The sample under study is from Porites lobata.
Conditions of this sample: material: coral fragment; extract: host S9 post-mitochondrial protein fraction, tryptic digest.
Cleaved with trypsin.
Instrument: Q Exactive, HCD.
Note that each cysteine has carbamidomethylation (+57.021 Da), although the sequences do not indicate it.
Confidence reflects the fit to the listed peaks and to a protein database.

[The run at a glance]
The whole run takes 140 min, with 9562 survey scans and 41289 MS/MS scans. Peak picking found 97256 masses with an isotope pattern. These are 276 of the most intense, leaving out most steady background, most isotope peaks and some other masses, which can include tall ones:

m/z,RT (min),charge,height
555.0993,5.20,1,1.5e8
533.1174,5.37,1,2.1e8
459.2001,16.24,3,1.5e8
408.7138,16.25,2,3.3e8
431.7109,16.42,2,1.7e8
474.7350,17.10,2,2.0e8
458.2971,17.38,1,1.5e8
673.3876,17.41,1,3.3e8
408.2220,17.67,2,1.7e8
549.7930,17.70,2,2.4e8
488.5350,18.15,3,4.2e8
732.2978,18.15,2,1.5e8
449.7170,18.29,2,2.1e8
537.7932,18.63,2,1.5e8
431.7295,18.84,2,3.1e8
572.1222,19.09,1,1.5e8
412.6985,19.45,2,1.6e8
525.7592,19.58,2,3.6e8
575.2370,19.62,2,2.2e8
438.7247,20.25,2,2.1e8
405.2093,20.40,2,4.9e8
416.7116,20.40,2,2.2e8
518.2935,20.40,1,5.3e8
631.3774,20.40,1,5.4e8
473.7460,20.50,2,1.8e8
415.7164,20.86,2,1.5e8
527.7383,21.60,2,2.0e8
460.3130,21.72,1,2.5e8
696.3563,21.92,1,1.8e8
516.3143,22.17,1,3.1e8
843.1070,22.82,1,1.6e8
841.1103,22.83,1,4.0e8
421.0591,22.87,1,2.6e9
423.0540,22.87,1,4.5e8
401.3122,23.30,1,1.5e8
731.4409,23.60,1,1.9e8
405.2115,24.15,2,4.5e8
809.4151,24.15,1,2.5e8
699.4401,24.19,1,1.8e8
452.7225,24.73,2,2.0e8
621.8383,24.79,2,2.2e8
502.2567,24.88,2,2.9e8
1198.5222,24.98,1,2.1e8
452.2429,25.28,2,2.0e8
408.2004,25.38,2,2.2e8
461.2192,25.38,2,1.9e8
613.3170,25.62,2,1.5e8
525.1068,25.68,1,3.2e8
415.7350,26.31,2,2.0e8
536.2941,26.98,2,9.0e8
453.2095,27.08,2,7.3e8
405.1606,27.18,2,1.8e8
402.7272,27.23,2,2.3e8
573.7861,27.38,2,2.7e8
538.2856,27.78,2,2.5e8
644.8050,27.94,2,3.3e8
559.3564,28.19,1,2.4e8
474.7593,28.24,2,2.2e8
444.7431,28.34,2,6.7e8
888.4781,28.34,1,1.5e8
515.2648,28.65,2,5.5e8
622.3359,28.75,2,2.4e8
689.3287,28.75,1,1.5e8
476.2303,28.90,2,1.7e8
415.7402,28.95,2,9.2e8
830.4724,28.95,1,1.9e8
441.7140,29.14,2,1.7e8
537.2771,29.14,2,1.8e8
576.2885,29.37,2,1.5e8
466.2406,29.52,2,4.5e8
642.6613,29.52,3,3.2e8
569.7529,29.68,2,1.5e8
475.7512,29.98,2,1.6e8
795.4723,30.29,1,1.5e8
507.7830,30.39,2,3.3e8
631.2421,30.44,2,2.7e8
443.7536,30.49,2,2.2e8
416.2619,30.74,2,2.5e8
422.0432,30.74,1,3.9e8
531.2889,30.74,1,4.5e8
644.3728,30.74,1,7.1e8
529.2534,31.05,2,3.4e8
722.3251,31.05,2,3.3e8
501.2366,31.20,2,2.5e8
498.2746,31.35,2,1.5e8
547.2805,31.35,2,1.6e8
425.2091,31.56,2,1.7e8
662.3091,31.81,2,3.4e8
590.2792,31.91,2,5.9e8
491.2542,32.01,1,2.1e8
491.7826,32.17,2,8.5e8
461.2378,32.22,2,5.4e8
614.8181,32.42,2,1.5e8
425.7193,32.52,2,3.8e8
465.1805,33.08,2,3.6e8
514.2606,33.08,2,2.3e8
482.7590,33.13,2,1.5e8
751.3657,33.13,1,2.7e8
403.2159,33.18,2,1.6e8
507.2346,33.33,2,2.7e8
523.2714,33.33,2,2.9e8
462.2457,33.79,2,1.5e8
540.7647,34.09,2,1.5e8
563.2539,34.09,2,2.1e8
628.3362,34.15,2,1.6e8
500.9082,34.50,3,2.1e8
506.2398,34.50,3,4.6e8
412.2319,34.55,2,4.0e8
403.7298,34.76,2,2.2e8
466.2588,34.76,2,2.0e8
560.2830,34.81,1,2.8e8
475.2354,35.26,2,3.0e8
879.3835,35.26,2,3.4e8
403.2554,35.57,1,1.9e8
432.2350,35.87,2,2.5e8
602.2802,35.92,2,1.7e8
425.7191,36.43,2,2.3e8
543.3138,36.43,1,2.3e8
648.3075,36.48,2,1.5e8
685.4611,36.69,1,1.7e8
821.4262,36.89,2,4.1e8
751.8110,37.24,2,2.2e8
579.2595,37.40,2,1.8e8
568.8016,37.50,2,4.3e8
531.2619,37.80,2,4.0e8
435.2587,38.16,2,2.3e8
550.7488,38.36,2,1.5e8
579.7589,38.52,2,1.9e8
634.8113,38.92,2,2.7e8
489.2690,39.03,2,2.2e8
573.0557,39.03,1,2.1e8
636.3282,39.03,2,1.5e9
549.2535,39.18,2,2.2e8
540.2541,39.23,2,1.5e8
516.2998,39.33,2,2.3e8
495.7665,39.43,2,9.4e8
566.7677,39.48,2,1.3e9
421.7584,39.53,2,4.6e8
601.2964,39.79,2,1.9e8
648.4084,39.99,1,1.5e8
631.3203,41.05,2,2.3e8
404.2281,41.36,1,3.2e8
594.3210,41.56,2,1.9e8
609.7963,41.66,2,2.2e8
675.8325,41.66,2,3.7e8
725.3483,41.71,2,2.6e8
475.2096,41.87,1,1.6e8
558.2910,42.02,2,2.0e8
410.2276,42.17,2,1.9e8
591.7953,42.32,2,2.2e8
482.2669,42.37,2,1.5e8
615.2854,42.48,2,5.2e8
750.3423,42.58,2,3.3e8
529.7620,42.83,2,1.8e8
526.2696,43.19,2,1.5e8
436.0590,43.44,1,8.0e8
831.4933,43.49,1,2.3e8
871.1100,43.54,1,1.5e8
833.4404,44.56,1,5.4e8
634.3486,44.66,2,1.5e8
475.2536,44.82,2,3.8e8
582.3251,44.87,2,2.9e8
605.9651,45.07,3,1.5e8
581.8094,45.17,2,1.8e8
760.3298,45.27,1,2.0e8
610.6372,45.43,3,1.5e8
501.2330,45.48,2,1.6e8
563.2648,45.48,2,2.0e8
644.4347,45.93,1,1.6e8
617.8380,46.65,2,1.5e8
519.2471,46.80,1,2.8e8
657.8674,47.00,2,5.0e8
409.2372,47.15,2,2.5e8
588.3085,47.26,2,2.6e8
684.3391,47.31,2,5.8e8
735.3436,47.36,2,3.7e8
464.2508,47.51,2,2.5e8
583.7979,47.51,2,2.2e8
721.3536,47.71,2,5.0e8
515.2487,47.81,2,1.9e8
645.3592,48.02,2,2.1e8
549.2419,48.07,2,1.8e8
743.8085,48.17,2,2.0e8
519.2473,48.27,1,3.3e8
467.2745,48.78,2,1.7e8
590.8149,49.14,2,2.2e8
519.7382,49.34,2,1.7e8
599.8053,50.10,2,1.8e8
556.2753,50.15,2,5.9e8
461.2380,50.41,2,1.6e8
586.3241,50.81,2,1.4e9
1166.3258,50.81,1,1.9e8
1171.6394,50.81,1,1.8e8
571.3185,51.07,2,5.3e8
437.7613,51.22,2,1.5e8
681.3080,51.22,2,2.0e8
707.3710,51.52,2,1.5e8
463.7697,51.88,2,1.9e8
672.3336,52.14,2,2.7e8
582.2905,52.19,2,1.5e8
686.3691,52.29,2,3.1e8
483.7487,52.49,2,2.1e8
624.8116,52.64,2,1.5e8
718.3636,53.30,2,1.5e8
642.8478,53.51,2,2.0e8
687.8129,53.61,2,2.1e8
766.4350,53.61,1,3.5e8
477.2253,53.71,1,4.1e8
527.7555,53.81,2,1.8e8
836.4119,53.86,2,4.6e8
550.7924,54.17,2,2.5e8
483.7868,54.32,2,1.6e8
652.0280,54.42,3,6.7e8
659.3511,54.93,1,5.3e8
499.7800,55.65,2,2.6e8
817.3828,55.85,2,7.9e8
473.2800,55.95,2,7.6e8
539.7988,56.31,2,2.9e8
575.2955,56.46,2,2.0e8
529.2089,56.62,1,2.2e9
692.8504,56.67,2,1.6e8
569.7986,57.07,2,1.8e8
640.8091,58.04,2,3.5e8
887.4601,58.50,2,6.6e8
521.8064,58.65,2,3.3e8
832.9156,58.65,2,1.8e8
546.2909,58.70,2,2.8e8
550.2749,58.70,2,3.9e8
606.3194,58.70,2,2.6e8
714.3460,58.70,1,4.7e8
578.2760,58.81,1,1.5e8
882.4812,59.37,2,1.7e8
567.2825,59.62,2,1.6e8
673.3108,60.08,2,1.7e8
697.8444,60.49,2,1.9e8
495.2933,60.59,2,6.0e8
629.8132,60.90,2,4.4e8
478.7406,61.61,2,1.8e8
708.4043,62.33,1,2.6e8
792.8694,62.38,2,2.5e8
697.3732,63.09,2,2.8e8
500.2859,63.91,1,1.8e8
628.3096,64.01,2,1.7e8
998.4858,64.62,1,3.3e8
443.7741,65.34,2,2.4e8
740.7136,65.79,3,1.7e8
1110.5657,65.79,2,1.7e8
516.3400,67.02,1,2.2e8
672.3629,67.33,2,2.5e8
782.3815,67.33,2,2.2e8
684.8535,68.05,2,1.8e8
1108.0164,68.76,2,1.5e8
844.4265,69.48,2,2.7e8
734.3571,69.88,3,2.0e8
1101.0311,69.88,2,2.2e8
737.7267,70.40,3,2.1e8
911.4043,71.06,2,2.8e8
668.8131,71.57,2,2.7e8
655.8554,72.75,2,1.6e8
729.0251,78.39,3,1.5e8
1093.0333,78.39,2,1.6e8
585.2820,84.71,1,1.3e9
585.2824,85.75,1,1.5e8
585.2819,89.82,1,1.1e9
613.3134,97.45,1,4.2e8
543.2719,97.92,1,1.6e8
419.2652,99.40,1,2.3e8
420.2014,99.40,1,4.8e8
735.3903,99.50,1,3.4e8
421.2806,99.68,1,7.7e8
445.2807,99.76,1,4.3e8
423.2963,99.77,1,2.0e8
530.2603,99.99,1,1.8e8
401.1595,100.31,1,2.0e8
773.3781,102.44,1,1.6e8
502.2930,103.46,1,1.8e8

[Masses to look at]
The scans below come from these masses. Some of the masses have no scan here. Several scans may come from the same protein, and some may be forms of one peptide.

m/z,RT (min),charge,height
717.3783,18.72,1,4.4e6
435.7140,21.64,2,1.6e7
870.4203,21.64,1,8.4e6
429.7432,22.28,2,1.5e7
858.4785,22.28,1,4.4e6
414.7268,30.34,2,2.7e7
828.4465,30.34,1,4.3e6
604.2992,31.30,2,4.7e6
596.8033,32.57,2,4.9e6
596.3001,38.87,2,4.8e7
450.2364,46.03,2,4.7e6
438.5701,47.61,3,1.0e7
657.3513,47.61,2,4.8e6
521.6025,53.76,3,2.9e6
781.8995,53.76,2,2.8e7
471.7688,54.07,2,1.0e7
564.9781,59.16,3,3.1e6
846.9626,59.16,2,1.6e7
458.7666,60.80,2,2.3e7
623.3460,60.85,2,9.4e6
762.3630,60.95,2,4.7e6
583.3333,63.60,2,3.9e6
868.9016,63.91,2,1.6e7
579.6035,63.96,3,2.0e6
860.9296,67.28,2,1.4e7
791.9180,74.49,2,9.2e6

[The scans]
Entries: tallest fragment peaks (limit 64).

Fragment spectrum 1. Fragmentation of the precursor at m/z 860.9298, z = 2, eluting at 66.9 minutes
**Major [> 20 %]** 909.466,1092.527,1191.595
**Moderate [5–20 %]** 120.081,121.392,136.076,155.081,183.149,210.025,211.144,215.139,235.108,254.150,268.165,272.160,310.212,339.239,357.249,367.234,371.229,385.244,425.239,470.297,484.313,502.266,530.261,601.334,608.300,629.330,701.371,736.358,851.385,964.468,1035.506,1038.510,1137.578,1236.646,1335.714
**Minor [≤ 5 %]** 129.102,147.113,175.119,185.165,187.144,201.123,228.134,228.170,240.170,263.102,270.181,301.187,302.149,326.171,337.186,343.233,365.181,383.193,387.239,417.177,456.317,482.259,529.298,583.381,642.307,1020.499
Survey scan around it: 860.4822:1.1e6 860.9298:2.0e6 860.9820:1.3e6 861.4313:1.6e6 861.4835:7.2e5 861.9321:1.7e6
Suggested sequence: DFGPLVGAIDQGTSSTR - 0.99
Peak annotations: [(120.081, "immonium F"), (155.081, "int(GP)"), (175.119, "y1"), (183.149, "int(PL-CO)"), (211.144, "int(PL)"), (228.134, "int(VGA)"), (235.108, "a2"), (263.102, "b2"), (268.165, "int(GPL)"), (270.181, "int(LVG)"), (302.149, "int(FGP)"), (310.212, "int(PLV)"), (367.234, "int(GPLV)"), (417.177, "b4"), (502.266, "a5"), (530.261, "b5"), (601.334, "a6"), (608.300, "y6"), (629.330, "b6"), (701.371, "y14^2"), (736.358, "y7"), (851.385, "y8"), (964.468, "y9"), (1035.506, "y10"), (1092.527, "y11"), (1191.595, "y12")]

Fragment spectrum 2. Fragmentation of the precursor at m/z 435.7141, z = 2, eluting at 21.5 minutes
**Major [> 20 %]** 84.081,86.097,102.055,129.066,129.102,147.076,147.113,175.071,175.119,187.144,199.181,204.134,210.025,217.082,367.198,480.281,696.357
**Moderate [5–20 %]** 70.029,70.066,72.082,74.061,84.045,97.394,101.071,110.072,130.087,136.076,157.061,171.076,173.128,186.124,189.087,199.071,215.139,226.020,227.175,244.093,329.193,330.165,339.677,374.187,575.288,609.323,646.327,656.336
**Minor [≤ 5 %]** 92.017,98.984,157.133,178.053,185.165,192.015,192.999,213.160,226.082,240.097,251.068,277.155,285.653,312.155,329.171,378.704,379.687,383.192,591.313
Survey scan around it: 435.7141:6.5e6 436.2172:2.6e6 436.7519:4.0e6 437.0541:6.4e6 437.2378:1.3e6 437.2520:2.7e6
Suggested sequence: SSSEIYGK - 0.99
Peak annotations: [(84.045, "immonium E-H2O"), (84.081, "immonium K-NH3"), (86.097, "immonium L/I"), (102.055, "immonium E"), (129.102, "y1-H2O"), (130.087, "y1-NH3"), (136.076, "immonium Y"), (147.076, "a2"), (147.113, "y1"), (157.061, "b2-H2O"), (175.071, "b2"), (186.124, "y2-H2O"), (189.087, "int(SE-CO)"), (199.071, "int(SE-H2O)"), (204.134, "y2"), (217.082, "int(SE)"), (244.093, "b3-H2O"), (277.155, "int(IY)"), (312.155, "int(SEI-H2O)"), (330.165, "int(SEI)"), (339.677, "y6-H2O^2"), (367.198, "y3"), (383.192, "y7-H2O^2"), (480.281, "y4"), (591.313, "y5-H2O"), (609.323, "y5"), (696.357, "y6")]

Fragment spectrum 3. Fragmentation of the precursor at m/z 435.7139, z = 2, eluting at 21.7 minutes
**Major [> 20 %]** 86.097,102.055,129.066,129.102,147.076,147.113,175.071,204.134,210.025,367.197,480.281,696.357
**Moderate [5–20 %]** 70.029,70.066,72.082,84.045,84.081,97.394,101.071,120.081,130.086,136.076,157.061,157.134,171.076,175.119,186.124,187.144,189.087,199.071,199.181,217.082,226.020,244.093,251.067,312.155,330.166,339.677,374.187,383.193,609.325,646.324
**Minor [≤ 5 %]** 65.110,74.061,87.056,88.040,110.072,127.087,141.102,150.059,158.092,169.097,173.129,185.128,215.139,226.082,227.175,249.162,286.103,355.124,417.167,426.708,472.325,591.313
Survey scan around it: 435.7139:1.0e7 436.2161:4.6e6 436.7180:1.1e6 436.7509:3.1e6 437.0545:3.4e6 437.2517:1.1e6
The same precursor as scan 2 and at about the same time. Recurring here: scan 2's b2, y1, y2, y3, y4, y5 and y6.
Suggested sequence: SSSEIYGK - 0.99
Peak annotations: [(84.045, "immonium E-H2O"), (84.081, "immonium K-NH3"), (86.097, "immonium L/I"), (102.055, "immonium E"), (129.102, "y1-H2O"), (130.086, "y1-NH3"), (136.076, "immonium Y"), (147.076, "a2"), (147.113, "y1"), (157.061, "b2-H2O"), (175.071, "b2"), (186.124, "y2-H2O"), (189.087, "int(SE-CO)"), (199.071, "int(SE-H2O)"), (204.134, "y2"), (217.082, "int(SE)"), (244.093, "b3-H2O"), (312.155, "int(SEI-H2O)"), (330.166, "int(SEI)"), (339.677, "y6-H2O^2"), (367.197, "y3"), (383.193, "y7-H2O^2"), (426.708, "parent-H2O^2"), (480.281, "y4"), (591.313, "y5-H2O"), (609.325, "y5"), (696.357, "y6")]

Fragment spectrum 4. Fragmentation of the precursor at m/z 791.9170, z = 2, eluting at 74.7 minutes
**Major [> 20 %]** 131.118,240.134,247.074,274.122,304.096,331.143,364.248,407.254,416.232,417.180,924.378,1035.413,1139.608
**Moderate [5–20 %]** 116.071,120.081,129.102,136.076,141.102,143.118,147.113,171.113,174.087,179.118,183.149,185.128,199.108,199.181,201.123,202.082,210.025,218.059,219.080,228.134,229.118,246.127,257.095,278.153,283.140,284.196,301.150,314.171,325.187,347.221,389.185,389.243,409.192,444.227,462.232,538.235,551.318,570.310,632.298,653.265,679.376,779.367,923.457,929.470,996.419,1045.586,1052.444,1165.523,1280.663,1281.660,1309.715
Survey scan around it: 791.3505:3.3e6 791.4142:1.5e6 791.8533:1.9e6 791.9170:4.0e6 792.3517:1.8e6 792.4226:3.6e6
Suggested sequence: LCGLPINTYFSAVK - 0.80
Peak annotations: [(120.081, "immonium F"), (129.102, "y1-H2O"), (136.076, "immonium Y"), (147.113, "y1"), (246.127, "a2"), (274.122, "b2"), (325.187, "int(PIN)"), (331.143, "b3"), (416.232, "a4"), (444.227, "b4"), (551.318, "y5"), (570.310, "y10^2"), (929.470, "y8"), (1139.608, "y10"), (1309.715, "y12")]

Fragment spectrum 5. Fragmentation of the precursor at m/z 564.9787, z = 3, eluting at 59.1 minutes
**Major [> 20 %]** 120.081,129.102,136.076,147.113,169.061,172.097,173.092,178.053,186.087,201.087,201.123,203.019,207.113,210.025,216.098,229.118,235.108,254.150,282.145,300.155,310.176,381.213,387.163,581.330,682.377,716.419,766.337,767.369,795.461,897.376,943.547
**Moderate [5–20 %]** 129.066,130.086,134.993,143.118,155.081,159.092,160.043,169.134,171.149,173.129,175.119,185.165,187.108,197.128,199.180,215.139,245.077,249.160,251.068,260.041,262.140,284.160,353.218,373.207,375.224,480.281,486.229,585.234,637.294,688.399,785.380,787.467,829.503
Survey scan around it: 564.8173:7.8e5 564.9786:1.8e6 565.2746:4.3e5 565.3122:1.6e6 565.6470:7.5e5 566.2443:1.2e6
Suggested sequence: EAVVSQNGLLTTVAYK - 0.99
Peak annotations: [(129.102, "y1-H2O"), (130.086, "y1-NH3"), (136.076, "immonium Y"), (147.113, "y1"), (173.092, "a2"), (201.087, "b2"), (282.145, "b3-H2O"), (300.155, "b3"), (310.176, "y2"), (373.207, "int(TTVA)"), (381.213, "y3"), (387.163, "int(SQNG)"), (480.281, "y4"), (581.330, "y5"), (682.377, "y6"), (767.369, "b8-H2O"), (785.380, "b8"), (795.461, "y7")]

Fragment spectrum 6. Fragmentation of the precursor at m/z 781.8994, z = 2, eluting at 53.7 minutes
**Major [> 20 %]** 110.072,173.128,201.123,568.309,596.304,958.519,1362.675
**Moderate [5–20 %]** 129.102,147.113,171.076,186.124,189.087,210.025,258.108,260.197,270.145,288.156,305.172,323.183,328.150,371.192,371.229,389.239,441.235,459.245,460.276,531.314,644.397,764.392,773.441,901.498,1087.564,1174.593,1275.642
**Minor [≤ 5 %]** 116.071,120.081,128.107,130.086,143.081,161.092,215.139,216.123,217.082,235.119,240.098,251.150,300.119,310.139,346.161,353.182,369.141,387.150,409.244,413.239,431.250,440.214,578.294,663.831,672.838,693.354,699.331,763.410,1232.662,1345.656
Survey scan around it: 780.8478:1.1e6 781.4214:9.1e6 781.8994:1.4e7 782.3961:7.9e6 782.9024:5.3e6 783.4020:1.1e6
Suggested sequence: TVSTSEGQELAAELK - 0.99
Peak annotations: [(129.102, "y1-H2O"), (130.086, "y1-NH3"), (143.081, "int(AA)"), (147.113, "y1"), (161.092, "int(ST-CO)"), (171.076, "int(ST-H2O)"), (173.128, "a2"), (189.087, "int(ST)"), (201.123, "b2"), (217.082, "int(SE)"), (240.098, "int(QE-H2O)"), (258.108, "int(QE)"), (260.197, "y2"), (270.145, "b3-H2O"), (288.156, "b3"), (371.192, "b4-H2O"), (371.229, "y3-H2O"), (389.239, "y3"), (460.276, "y4"), (531.314, "y5"), (644.397, "y6"), (672.838, "y13-H2O^2"), (773.441, "y7"), (901.498, "y8"), (958.519, "y9"), (1087.564, "y10"), (1174.593, "y11"), (1275.642, "y12"), (1345.656, "y13-NH3"), (1362.675, "y13")]

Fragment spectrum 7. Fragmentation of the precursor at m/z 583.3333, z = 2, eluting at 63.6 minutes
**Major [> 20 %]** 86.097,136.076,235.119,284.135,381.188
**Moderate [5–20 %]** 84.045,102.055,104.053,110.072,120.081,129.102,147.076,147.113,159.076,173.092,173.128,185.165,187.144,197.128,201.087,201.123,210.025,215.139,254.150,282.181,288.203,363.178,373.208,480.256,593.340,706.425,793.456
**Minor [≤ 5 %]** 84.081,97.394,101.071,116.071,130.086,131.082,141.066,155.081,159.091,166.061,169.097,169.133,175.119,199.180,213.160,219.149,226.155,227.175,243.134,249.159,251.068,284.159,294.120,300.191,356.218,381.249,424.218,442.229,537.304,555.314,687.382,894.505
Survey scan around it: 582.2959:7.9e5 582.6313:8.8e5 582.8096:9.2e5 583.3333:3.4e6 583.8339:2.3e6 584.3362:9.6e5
Suggested sequence: GTLTSLLVPHQ - 0.99
Peak annotations: [(84.045, "immonium Q-NH3"), (86.097, "immonium L/I"), (101.071, "immonium Q"), (110.072, "immonium H"), (131.082, "a2"), (141.066, "b2-H2O"), (147.076, "y1"), (159.076, "b2"), (169.133, "int(VP-CO)"), (173.128, "int(SL-CO)"), (185.165, "int(LV-CO)"), (187.144, "int(TL-CO)"), (197.128, "int(VP)"), (199.180, "int(LL-CO)"), (201.123, "int(SL)"), (213.160, "int(LV)"), (215.139, "int(TL)"), (227.175, "int(LL)"), (235.119, "int(PH)"), (254.150, "b3-H2O"), (284.135, "y2"), (363.178, "y3-H2O"), (373.208, "b4"), (381.188, "y3"), (442.229, "b5-H2O"), (480.256, "y4"), (555.314, "b6-H2O"), (593.340, "y5"), (706.425, "y6"), (793.456, "y7"), (894.505, "y8")]

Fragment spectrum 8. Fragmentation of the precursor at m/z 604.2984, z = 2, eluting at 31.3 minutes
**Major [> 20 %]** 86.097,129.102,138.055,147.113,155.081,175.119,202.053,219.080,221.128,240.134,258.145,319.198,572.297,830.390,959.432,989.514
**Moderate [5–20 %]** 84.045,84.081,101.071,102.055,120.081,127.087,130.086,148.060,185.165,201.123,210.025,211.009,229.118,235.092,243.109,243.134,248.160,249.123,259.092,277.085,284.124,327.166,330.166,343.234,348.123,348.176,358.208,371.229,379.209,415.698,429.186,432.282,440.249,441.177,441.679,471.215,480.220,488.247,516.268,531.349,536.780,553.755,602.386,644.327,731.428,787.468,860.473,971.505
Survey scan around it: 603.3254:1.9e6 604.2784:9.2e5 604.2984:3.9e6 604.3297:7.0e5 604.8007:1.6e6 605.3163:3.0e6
Suggested sequence: no reliable match

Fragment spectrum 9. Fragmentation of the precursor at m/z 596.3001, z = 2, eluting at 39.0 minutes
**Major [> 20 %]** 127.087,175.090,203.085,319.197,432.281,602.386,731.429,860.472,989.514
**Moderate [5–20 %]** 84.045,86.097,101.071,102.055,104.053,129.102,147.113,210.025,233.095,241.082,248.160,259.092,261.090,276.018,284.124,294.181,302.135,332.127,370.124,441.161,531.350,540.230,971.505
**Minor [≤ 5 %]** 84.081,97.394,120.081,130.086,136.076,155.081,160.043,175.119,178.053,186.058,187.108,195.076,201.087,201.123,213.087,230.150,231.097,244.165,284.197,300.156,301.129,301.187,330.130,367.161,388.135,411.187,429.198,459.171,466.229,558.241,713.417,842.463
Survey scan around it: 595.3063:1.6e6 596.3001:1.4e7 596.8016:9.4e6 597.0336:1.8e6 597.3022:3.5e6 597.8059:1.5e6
Suggested sequence: none found

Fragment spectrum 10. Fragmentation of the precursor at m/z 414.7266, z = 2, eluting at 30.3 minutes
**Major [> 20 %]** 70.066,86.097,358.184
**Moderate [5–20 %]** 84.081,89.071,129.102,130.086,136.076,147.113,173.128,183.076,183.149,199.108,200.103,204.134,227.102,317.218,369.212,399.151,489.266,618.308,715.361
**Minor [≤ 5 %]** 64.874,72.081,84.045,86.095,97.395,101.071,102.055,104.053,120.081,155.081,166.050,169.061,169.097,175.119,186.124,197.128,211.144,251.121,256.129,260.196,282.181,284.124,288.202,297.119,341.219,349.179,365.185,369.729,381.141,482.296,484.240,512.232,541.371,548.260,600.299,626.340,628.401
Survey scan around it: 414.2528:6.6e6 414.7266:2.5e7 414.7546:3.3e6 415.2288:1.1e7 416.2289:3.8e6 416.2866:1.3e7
Suggested sequence: LPEGDLGK - 0.99
Peak annotations: [(70.066, "immonium P"), (84.045, "immonium E-H2O"), (84.081, "immonium K-NH3"), (86.097, "immonium L/I"), (102.055, "immonium E"), (129.102, "y1-H2O"), (130.086, "y1-NH3"), (147.113, "y1"), (183.149, "a2"), (186.124, "y2-H2O"), (199.108, "int(PE-CO)"), (204.134, "y2"), (211.144, "b2"), (227.102, "int(PE)"), (284.124, "int(PEG)"), (317.218, "y3"), (349.179, "y7-H2O^2"), (358.184, "y7^2"), (399.151, "int(PEGD)"), (484.240, "a5"), (489.266, "y5"), (512.232, "b5"), (600.299, "y6-H2O"), (618.308, "y6"), (715.361, "y7")]

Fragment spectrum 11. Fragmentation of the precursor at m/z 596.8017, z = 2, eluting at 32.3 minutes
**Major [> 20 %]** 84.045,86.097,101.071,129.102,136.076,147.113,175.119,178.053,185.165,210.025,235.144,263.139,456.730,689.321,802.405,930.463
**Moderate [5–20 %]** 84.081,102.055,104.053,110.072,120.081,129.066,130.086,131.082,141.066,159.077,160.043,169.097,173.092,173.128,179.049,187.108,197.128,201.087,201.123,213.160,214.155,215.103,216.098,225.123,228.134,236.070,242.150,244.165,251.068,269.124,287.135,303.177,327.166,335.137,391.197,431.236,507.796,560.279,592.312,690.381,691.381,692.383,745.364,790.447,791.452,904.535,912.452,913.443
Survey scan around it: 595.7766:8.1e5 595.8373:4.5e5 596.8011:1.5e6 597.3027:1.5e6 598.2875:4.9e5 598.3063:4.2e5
Suggested sequence: YVQLEEQQR - 0.99
Peak annotations: [(84.045, "immonium E-H2O"), (86.097, "immonium L/I"), (101.071, "immonium Q"), (102.055, "immonium E"), (136.076, "immonium Y"), (175.119, "y1"), (214.155, "int(QL-CO)"), (228.134, "int(VQ)"), (235.144, "a2"), (242.150, "int(QL)"), (263.139, "b2"), (303.177, "y2"), (391.197, "b3"), (431.236, "y3"), (456.730, "y7-H2O^2"), (560.279, "y4"), (689.321, "y5"), (802.405, "y6"), (912.452, "y7-H2O"), (913.443, "y7-NH3"), (930.463, "y7")]

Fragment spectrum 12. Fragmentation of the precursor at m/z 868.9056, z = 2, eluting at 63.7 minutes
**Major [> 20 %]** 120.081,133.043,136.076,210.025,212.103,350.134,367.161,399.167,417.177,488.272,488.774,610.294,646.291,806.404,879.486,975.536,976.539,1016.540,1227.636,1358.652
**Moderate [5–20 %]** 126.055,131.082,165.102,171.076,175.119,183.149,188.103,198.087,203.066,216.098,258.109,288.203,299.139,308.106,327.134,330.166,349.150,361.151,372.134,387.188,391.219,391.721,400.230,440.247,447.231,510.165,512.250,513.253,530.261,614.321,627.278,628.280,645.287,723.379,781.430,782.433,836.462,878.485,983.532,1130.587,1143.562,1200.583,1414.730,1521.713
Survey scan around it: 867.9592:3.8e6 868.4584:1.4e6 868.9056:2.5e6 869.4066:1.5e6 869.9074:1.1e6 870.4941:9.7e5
Suggested sequence: NTYGTGCFLLYNTGR - 0.99
Peak annotations: [(120.081, "immonium F"), (133.043, "immonium C(cam)"), (136.076, "immonium Y"), (175.119, "y1"), (188.103, "a2"), (198.087, "b2-H2O"), (216.098, "b2"), (361.151, "b3-H2O"), (447.231, "y4"), (610.294, "y5"), (723.379, "y6"), (836.462, "y7"), (983.532, "y8"), (1143.562, "y9"), (1200.583, "y10"), (1358.652, "y12"), (1521.713, "y13")]

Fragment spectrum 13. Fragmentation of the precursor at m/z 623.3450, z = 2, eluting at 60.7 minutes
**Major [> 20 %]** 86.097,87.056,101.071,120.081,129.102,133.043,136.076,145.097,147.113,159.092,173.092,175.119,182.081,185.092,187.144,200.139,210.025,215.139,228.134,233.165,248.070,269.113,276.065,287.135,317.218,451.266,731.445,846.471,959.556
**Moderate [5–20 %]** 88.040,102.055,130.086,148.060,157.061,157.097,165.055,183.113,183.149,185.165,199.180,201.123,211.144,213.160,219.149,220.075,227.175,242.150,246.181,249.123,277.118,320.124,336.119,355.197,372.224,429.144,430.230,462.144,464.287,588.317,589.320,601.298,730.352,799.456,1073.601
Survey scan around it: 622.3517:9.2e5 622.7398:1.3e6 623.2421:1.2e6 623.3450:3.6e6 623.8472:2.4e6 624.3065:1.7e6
Suggested sequence: TANIDGPLFAVK - 0.99
Peak annotations: [(86.097, "immonium L/I"), (87.056, "immonium N"), (88.040, "immonium D"), (120.081, "immonium F"), (129.102, "y1-H2O"), (130.086, "y1-NH3"), (145.097, "a2"), (147.113, "y1"), (173.092, "b2"), (246.181, "y2"), (287.135, "b3"), (317.218, "y3"), (464.287, "y4"), (731.445, "y7"), (846.471, "y8"), (959.556, "y9"), (1073.601, "y10")]

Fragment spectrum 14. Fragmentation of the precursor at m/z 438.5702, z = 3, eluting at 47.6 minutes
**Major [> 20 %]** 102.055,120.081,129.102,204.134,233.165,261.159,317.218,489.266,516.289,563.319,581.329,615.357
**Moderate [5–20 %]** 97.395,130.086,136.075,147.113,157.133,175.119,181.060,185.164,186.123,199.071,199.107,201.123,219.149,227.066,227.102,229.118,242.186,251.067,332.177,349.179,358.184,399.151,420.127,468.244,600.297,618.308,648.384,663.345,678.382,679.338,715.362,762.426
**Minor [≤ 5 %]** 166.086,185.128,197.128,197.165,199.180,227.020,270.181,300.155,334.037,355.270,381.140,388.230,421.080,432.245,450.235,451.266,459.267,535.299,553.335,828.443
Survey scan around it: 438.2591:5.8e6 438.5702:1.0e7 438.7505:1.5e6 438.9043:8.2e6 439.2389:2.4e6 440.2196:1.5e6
Against scan 10, the neutral mass is about 485.25 Da heavier. Recurring here: scan 10's y1, y2, y3, y5, y6, y7 and y7^2.
Suggested sequence: EDLKLPEGDLGK - 0.99
Peak annotations: [(102.055, "a1"), (129.102, "y1-H2O"), (130.086, "y1-NH3"), (147.113, "y1"), (186.123, "y2-H2O"), (204.134, "y2"), (227.066, "b2-H2O"), (317.218, "y3"), (349.179, "y7-H2O^2"), (355.270, "int(LKL)"), (358.184, "y7^2"), (399.151, "int(PEGD)"), (432.245, "y4"), (468.244, "b4-H2O"), (489.266, "y5"), (581.329, "b5-H2O"), (600.297, "y6-H2O"), (618.308, "y6"), (678.382, "b6-H2O"), (715.362, "y7"), (828.443, "y8")]

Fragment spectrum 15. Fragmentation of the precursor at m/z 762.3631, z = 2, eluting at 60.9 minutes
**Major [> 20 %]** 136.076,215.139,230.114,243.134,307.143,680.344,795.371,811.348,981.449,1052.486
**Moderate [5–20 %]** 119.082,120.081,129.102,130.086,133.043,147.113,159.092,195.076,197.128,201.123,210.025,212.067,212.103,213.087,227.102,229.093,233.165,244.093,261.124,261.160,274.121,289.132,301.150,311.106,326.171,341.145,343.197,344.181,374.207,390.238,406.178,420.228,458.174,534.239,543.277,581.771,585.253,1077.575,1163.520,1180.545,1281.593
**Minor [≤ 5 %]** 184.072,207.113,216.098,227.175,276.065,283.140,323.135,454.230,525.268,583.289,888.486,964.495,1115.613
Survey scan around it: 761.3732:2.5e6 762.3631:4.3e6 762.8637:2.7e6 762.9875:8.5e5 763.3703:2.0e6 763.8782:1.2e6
Suggested sequence: LETQAWDPYLCK - 0.99
Peak annotations: [(129.102, "y1-H2O"), (130.086, "y1-NH3"), (133.043, "immonium C(cam)"), (136.076, "immonium Y"), (147.113, "y1"), (159.092, "immonium W"), (212.103, "int(TQ-H2O)"), (213.087, "int(DP)"), (215.139, "a2"), (230.114, "int(TQ)"), (243.134, "b2"), (261.124, "int(PY)"), (274.121, "int(LC)"), (283.140, "int(TQA-H2O)"), (289.132, "y2-H2O"), (301.150, "int(TQA)"), (307.143, "y2"), (326.171, "b3-H2O"), (344.181, "b3"), (374.207, "int(PYL)"), (420.228, "y3"), (454.230, "b4-H2O"), (525.268, "b5-H2O"), (534.239, "int(PYLC)"), (543.277, "b5"), (581.771, "y9-H2O^2"), (583.289, "y4"), (680.344, "y5"), (795.371, "y6"), (981.449, "y7"), (1052.486, "y8"), (1163.520, "y9-NH3"), (1180.545, "y9"), (1281.593, "y10")]

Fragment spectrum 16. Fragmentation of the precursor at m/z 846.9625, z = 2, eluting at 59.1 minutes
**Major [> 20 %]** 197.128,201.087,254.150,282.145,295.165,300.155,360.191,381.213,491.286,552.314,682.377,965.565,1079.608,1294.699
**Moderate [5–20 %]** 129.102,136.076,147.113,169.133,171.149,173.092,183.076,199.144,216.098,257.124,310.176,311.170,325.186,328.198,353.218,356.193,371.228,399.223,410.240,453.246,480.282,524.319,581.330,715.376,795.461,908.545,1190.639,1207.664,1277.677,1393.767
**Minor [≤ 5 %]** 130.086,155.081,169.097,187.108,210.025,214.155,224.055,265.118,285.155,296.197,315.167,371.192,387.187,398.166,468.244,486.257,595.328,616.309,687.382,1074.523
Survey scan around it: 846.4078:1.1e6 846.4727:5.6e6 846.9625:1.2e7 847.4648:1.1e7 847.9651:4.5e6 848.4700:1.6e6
Same neutral mass as scan 5, at another charge and at about the same time. Shared peaks include that scan's b3, y1, y2, y3, y4, y5, y6 and y7.
Suggested sequence: EAVVSQNGLLTTVAYK - 0.99
Peak annotations: [(129.102, "y1-H2O"), (130.086, "y1-NH3"), (136.076, "immonium Y"), (147.113, "y1"), (169.097, "int(VS-H2O)"), (171.149, "int(VV-CO)"), (173.092, "a2"), (183.076, "b2-H2O"), (187.108, "int(VS)"), (199.144, "int(VV)"), (201.087, "b2"), (216.098, "int(SQ)"), (282.145, "b3-H2O"), (285.155, "int(NGL)"), (300.155, "b3"), (310.176, "y2"), (315.167, "int(VSQ)"), (371.228, "a4"), (381.213, "y3"), (399.223, "b4"), (468.244, "b5-H2O"), (480.282, "y4"), (486.257, "b5"), (581.330, "y5"), (595.328, "y11-H2O^2"), (682.377, "y6"), (795.461, "y7"), (908.545, "y8"), (965.565, "y9"), (1079.608, "y10"), (1190.639, "y11-NH3"), (1207.664, "y11"), (1277.677, "y12-NH3"), (1294.699, "y12"), (1393.767, "y13")]

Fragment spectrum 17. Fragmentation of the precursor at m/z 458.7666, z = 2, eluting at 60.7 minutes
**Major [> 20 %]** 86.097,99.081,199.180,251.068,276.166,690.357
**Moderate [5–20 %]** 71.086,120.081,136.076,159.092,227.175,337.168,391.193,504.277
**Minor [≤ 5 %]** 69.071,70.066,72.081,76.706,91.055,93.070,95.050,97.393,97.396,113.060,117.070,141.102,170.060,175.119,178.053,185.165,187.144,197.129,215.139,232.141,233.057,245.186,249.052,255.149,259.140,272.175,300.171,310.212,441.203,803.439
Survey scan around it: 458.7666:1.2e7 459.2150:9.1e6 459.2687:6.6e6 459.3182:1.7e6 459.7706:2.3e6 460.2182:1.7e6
Suggested sequence: IIWLDTR - 0.99
Peak annotations: [(86.097, "immonium L/I"), (159.092, "immonium W"), (175.119, "y1"), (199.180, "a2"), (227.175, "b2"), (259.140, "y2-NH3"), (272.175, "int(IW-CO)"), (276.166, "y2"), (300.171, "int(IW)"), (337.168, "y5-NH3^2"), (391.193, "y3"), (504.277, "y4"), (690.357, "y5"), (803.439, "y6")]

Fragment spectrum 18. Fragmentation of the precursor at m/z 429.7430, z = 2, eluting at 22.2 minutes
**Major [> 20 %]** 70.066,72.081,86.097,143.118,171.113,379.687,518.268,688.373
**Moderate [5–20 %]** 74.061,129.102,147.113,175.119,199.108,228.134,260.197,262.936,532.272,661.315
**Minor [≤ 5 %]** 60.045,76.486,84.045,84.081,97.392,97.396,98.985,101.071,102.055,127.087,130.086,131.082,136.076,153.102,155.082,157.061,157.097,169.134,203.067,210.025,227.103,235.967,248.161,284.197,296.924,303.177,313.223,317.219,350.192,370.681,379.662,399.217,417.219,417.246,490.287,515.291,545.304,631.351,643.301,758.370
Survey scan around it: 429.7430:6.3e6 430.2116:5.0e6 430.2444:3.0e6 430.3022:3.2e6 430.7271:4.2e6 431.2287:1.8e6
Suggested sequence: AVGITNQR - 0.99
Peak annotations: [(72.081, "immonium V"), (74.061, "immonium T"), (84.045, "immonium Q-NH3"), (86.097, "immonium L/I"), (101.071, "immonium Q"), (129.102, "int(VG-CO)"), (143.118, "a2"), (153.102, "b2-H2O"), (157.097, "int(VG)"), (171.113, "b2"), (175.119, "y1"), (228.134, "b3"), (303.177, "y2"), (417.219, "y3"), (518.268, "y4"), (631.351, "y5"), (688.373, "y6")]

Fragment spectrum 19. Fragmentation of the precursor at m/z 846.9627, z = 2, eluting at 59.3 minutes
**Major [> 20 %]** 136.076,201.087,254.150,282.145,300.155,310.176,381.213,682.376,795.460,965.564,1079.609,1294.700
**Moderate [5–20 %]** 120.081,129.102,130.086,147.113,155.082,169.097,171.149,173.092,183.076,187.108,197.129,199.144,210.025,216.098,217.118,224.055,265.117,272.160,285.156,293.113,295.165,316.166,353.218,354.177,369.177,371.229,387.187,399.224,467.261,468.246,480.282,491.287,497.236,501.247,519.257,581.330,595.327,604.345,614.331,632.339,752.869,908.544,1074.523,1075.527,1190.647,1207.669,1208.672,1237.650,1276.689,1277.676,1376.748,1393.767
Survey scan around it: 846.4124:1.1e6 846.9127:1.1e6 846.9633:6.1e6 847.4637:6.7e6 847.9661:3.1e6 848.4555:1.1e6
The same precursor as scan 16 and at about the same time. Shared peaks include scan 16's y6, y7, y8, y9, y10, y11, y12 and y13.
Suggested sequence: EAVVSQNGLLTTVAYK - 0.99
Peak annotations: [(129.102, "y1-H2O"), (130.086, "y1-NH3"), (136.076, "immonium Y"), (147.113, "y1"), (169.097, "int(VS-H2O)"), (171.149, "int(VV-CO)"), (173.092, "a2"), (183.076, "b2-H2O"), (187.108, "int(VS)"), (199.144, "int(VV)"), (201.087, "b2"), (216.098, "int(SQ)"), (272.160, "a3"), (282.145, "b3-H2O"), (285.156, "int(NGL)"), (300.155, "b3"), (310.176, "y2"), (371.229, "a4"), (381.213, "y3"), (399.224, "b4"), (468.246, "b5-H2O"), (480.282, "y4"), (581.330, "y5"), (595.327, "y11-H2O^2"), (682.376, "y6"), (795.460, "y7"), (908.544, "y8"), (965.564, "y9"), (1079.609, "y10"), (1190.647, "y11-NH3"), (1207.669, "y11"), (1208.672, "y11 M+1"), (1276.689, "y12-H2O"), (1277.676, "y12-NH3"), (1294.700, "y12"), (1376.748, "y13-NH3"), (1393.767, "y13")]

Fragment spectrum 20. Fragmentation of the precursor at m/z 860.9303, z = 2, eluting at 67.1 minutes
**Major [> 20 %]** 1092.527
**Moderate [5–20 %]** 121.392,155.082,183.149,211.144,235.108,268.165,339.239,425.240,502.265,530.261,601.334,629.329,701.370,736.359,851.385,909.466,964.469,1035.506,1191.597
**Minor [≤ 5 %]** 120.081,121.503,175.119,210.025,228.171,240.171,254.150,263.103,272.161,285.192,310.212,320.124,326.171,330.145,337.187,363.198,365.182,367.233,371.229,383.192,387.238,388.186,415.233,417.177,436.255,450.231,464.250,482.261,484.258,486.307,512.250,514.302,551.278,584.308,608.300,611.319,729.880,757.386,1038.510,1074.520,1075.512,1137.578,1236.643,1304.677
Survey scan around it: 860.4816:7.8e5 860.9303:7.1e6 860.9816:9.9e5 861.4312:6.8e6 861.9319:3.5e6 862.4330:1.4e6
The same precursor as scan 1 and at about the same time. Recurring here: scan 1's y6, y7, y8, y9, y10, y11, y12 and y14^2.
Suggested sequence: DFGPLVGAIDQGTSSTR - 0.99
Peak annotations: [(120.081, "immonium F"), (155.082, "int(GP)"), (175.119, "y1"), (183.149, "int(PL-CO)"), (211.144, "int(PL)"), (235.108, "a2"), (263.103, "b2"), (268.165, "int(GPL)"), (310.212, "int(PLV)"), (320.124, "b3"), (363.198, "y3"), (367.233, "int(GPLV)"), (415.233, "int(FGPL)"), (417.177, "b4"), (450.231, "y4"), (502.265, "a5"), (512.250, "b5-H2O"), (530.261, "b5"), (551.278, "y5"), (601.334, "a6"), (608.300, "y6"), (611.319, "b6-H2O"), (629.329, "b6"), (701.370, "y14^2"), (729.880, "y15^2"), (736.359, "y7"), (757.386, "b8"), (851.385, "y8"), (964.469, "y9"), (1035.506, "y10"), (1074.520, "y11-H2O"), (1092.527, "y11"), (1191.597, "y12"), (1304.677, "y13")]

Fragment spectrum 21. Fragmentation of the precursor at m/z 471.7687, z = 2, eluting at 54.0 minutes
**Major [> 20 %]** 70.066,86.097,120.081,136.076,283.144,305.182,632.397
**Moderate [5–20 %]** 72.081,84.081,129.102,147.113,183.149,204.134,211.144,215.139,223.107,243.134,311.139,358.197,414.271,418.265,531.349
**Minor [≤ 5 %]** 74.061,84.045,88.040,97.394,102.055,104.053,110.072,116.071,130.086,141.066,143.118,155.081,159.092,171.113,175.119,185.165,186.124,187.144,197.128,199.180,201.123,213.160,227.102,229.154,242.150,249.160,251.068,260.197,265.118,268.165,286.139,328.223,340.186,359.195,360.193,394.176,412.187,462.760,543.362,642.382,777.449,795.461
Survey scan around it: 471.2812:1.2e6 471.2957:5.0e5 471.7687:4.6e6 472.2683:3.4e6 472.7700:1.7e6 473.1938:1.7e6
Suggested sequence: FYTLITGK - 0.99
Peak annotations: [(74.061, "immonium T"), (84.081, "immonium K-NH3"), (86.097, "immonium L/I"), (120.081, "immonium F"), (129.102, "y1-H2O"), (130.086, "y1-NH3"), (136.076, "immonium Y"), (147.113, "y1"), (186.124, "y2-H2O"), (187.144, "int(TL-CO)"), (197.128, "int(TL-H2O)"), (201.123, "y4-NH3^2"), (204.134, "y2"), (215.139, "int(TL)"), (265.118, "int(YT)"), (283.144, "a2"), (305.182, "y3"), (311.139, "b2"), (328.223, "int(TLI)"), (394.176, "b3-H2O"), (412.187, "b3"), (418.265, "y4"), (462.760, "parent-H2O^2"), (531.349, "y5"), (632.397, "y6"), (777.449, "y7-H2O"), (795.461, "y7")]

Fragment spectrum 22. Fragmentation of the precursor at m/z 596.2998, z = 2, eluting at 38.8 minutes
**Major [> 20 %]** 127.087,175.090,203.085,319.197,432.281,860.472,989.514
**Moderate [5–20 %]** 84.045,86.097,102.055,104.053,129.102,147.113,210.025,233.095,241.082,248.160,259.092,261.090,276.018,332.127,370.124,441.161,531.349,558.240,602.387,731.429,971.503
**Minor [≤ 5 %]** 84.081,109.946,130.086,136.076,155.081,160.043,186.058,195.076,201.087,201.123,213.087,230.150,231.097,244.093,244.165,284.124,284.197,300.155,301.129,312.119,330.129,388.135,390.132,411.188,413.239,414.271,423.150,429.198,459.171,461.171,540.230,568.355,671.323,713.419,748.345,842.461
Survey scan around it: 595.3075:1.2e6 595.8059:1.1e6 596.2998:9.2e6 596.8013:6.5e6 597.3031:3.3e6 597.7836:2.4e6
Suggested sequence: unidentified

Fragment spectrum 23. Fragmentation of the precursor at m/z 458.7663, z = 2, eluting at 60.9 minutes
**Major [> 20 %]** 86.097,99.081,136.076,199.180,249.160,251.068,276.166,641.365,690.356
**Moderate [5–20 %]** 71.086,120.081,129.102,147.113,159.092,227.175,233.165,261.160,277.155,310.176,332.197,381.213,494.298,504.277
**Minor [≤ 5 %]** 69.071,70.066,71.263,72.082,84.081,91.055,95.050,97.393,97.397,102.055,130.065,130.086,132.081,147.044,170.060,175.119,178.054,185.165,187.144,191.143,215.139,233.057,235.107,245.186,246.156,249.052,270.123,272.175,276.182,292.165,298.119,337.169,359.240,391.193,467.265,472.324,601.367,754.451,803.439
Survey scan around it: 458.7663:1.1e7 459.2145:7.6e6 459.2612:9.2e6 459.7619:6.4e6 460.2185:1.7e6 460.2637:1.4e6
Same precursor as scan 17 and at about the same time. Shared peaks include scan 17's b2, y1, y2, y3, y4, y5 and y6.
Suggested sequence: IIWLDTR - 0.98
Peak annotations: [(86.097, "immonium L/I"), (159.092, "immonium W"), (175.119, "y1"), (199.180, "a2"), (227.175, "b2"), (276.166, "y2"), (337.169, "y5-NH3^2"), (391.193, "y3"), (504.277, "y4"), (641.365, "b5"), (690.356, "y5"), (803.439, "y6")]

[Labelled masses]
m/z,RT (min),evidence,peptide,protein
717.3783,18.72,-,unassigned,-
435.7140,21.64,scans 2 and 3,SSSEIYGK,glycerol kinase (A0ABN8NG47)
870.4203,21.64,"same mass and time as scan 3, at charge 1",SSSEIYGK,glycerol kinase (A0ABN8NG47)
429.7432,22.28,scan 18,AVGITNQR,glycerol kinase (A0ABN8NG47)
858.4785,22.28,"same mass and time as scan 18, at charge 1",AVGITNQR,glycerol kinase (A0ABN8NG47)
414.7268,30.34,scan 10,LPEGDLGK,Eukaryotic translation initiation factor 5A (A0ABN8N484)
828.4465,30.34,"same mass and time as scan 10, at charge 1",LPEGDLGK,Eukaryotic translation initiation factor 5A (A0ABN8N484)
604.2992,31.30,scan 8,unassigned,-
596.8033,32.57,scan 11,YVQLEEQQR,Small monomeric GTPase (A0ABN8MXH5)
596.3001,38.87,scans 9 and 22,unassigned,-
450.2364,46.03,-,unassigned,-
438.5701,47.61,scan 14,EDLKLPEGDLGK,Eukaryotic translation initiation factor 5A (A0ABN8N484)
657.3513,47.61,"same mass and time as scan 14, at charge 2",EDLKLPEGDLGK,Eukaryotic translation initiation factor 5A (A0ABN8N484)
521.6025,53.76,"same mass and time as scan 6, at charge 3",TVSTSEGQELAAELK,Small monomeric GTPase (A0ABN8MXH5)
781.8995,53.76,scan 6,TVSTSEGQELAAELK,Small monomeric GTPase (A0ABN8MXH5)
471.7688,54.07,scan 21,FYTLITGK,FAM124 domain-containing protein (A0ABN8NLV3)
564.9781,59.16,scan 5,EAVVSQNGLLTTVAYK,glycerol kinase (A0ABN8NG47)
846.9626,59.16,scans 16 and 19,EAVVSQNGLLTTVAYK,glycerol kinase (A0ABN8NG47)
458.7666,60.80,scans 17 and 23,IIWLDTR,glycerol kinase (A0ABN8NG47)
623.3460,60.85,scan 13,TANIDGPLFAVK,FAM124 domain-containing protein (A0ABN8NLV3)
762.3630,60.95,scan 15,LETQAWDPYLCK,glycerol kinase (A0ABN8NG47)
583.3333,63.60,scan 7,GTLTSLLVPHQ,FAM124 domain-containing protein (A0ABN8NLV3)
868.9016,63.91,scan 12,NTYGTGCFLLYNTGR,glycerol kinase (A0ABN8NG47)
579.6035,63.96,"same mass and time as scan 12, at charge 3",NTYGTGCFLLYNTGR,glycerol kinase (A0ABN8NG47)
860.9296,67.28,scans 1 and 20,DFGPLVGAIDQGTSSTR,glycerol kinase (A0ABN8NG47)
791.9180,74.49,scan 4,LCGLPINTYFSAVK (uncertain),"glycerol kinase (A0ABN8NG47), if the peptide is right"

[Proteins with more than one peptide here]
- Scans 1, 2, 3, 5, 12, 15, 16, 17, 18, 19, 20 and 23: 7 peptides of glycerol kinase (PLOB_00013614, A0ABN8NG47). These scans cover residues 50-66, 129-136, 154-160, 253-264, 278-285 and 320-350 of its 594 residues. Scan 4 may belong here too.
- Scans 6 and 11: 2 peptides of Small monomeric GTPase (PLOB_00024953, A0ABN8MXH5). These scans cover residues 133-147 and 176-184 of its 198 residues.
- Scans 7, 13 and 21: 3 peptides of FAM124 domain-containing protein (PLOB_00022907, A0ABN8NLV3). These scans cover residues 202-212, 301-312 and 336-343 of its 429 residues.
- Scans 10 and 14: 2 peptides of Eukaryotic translation initiation factor 5A (PLOB_00039429, A0ABN8N484). These scans cover residues 111-122 of its 156 residues.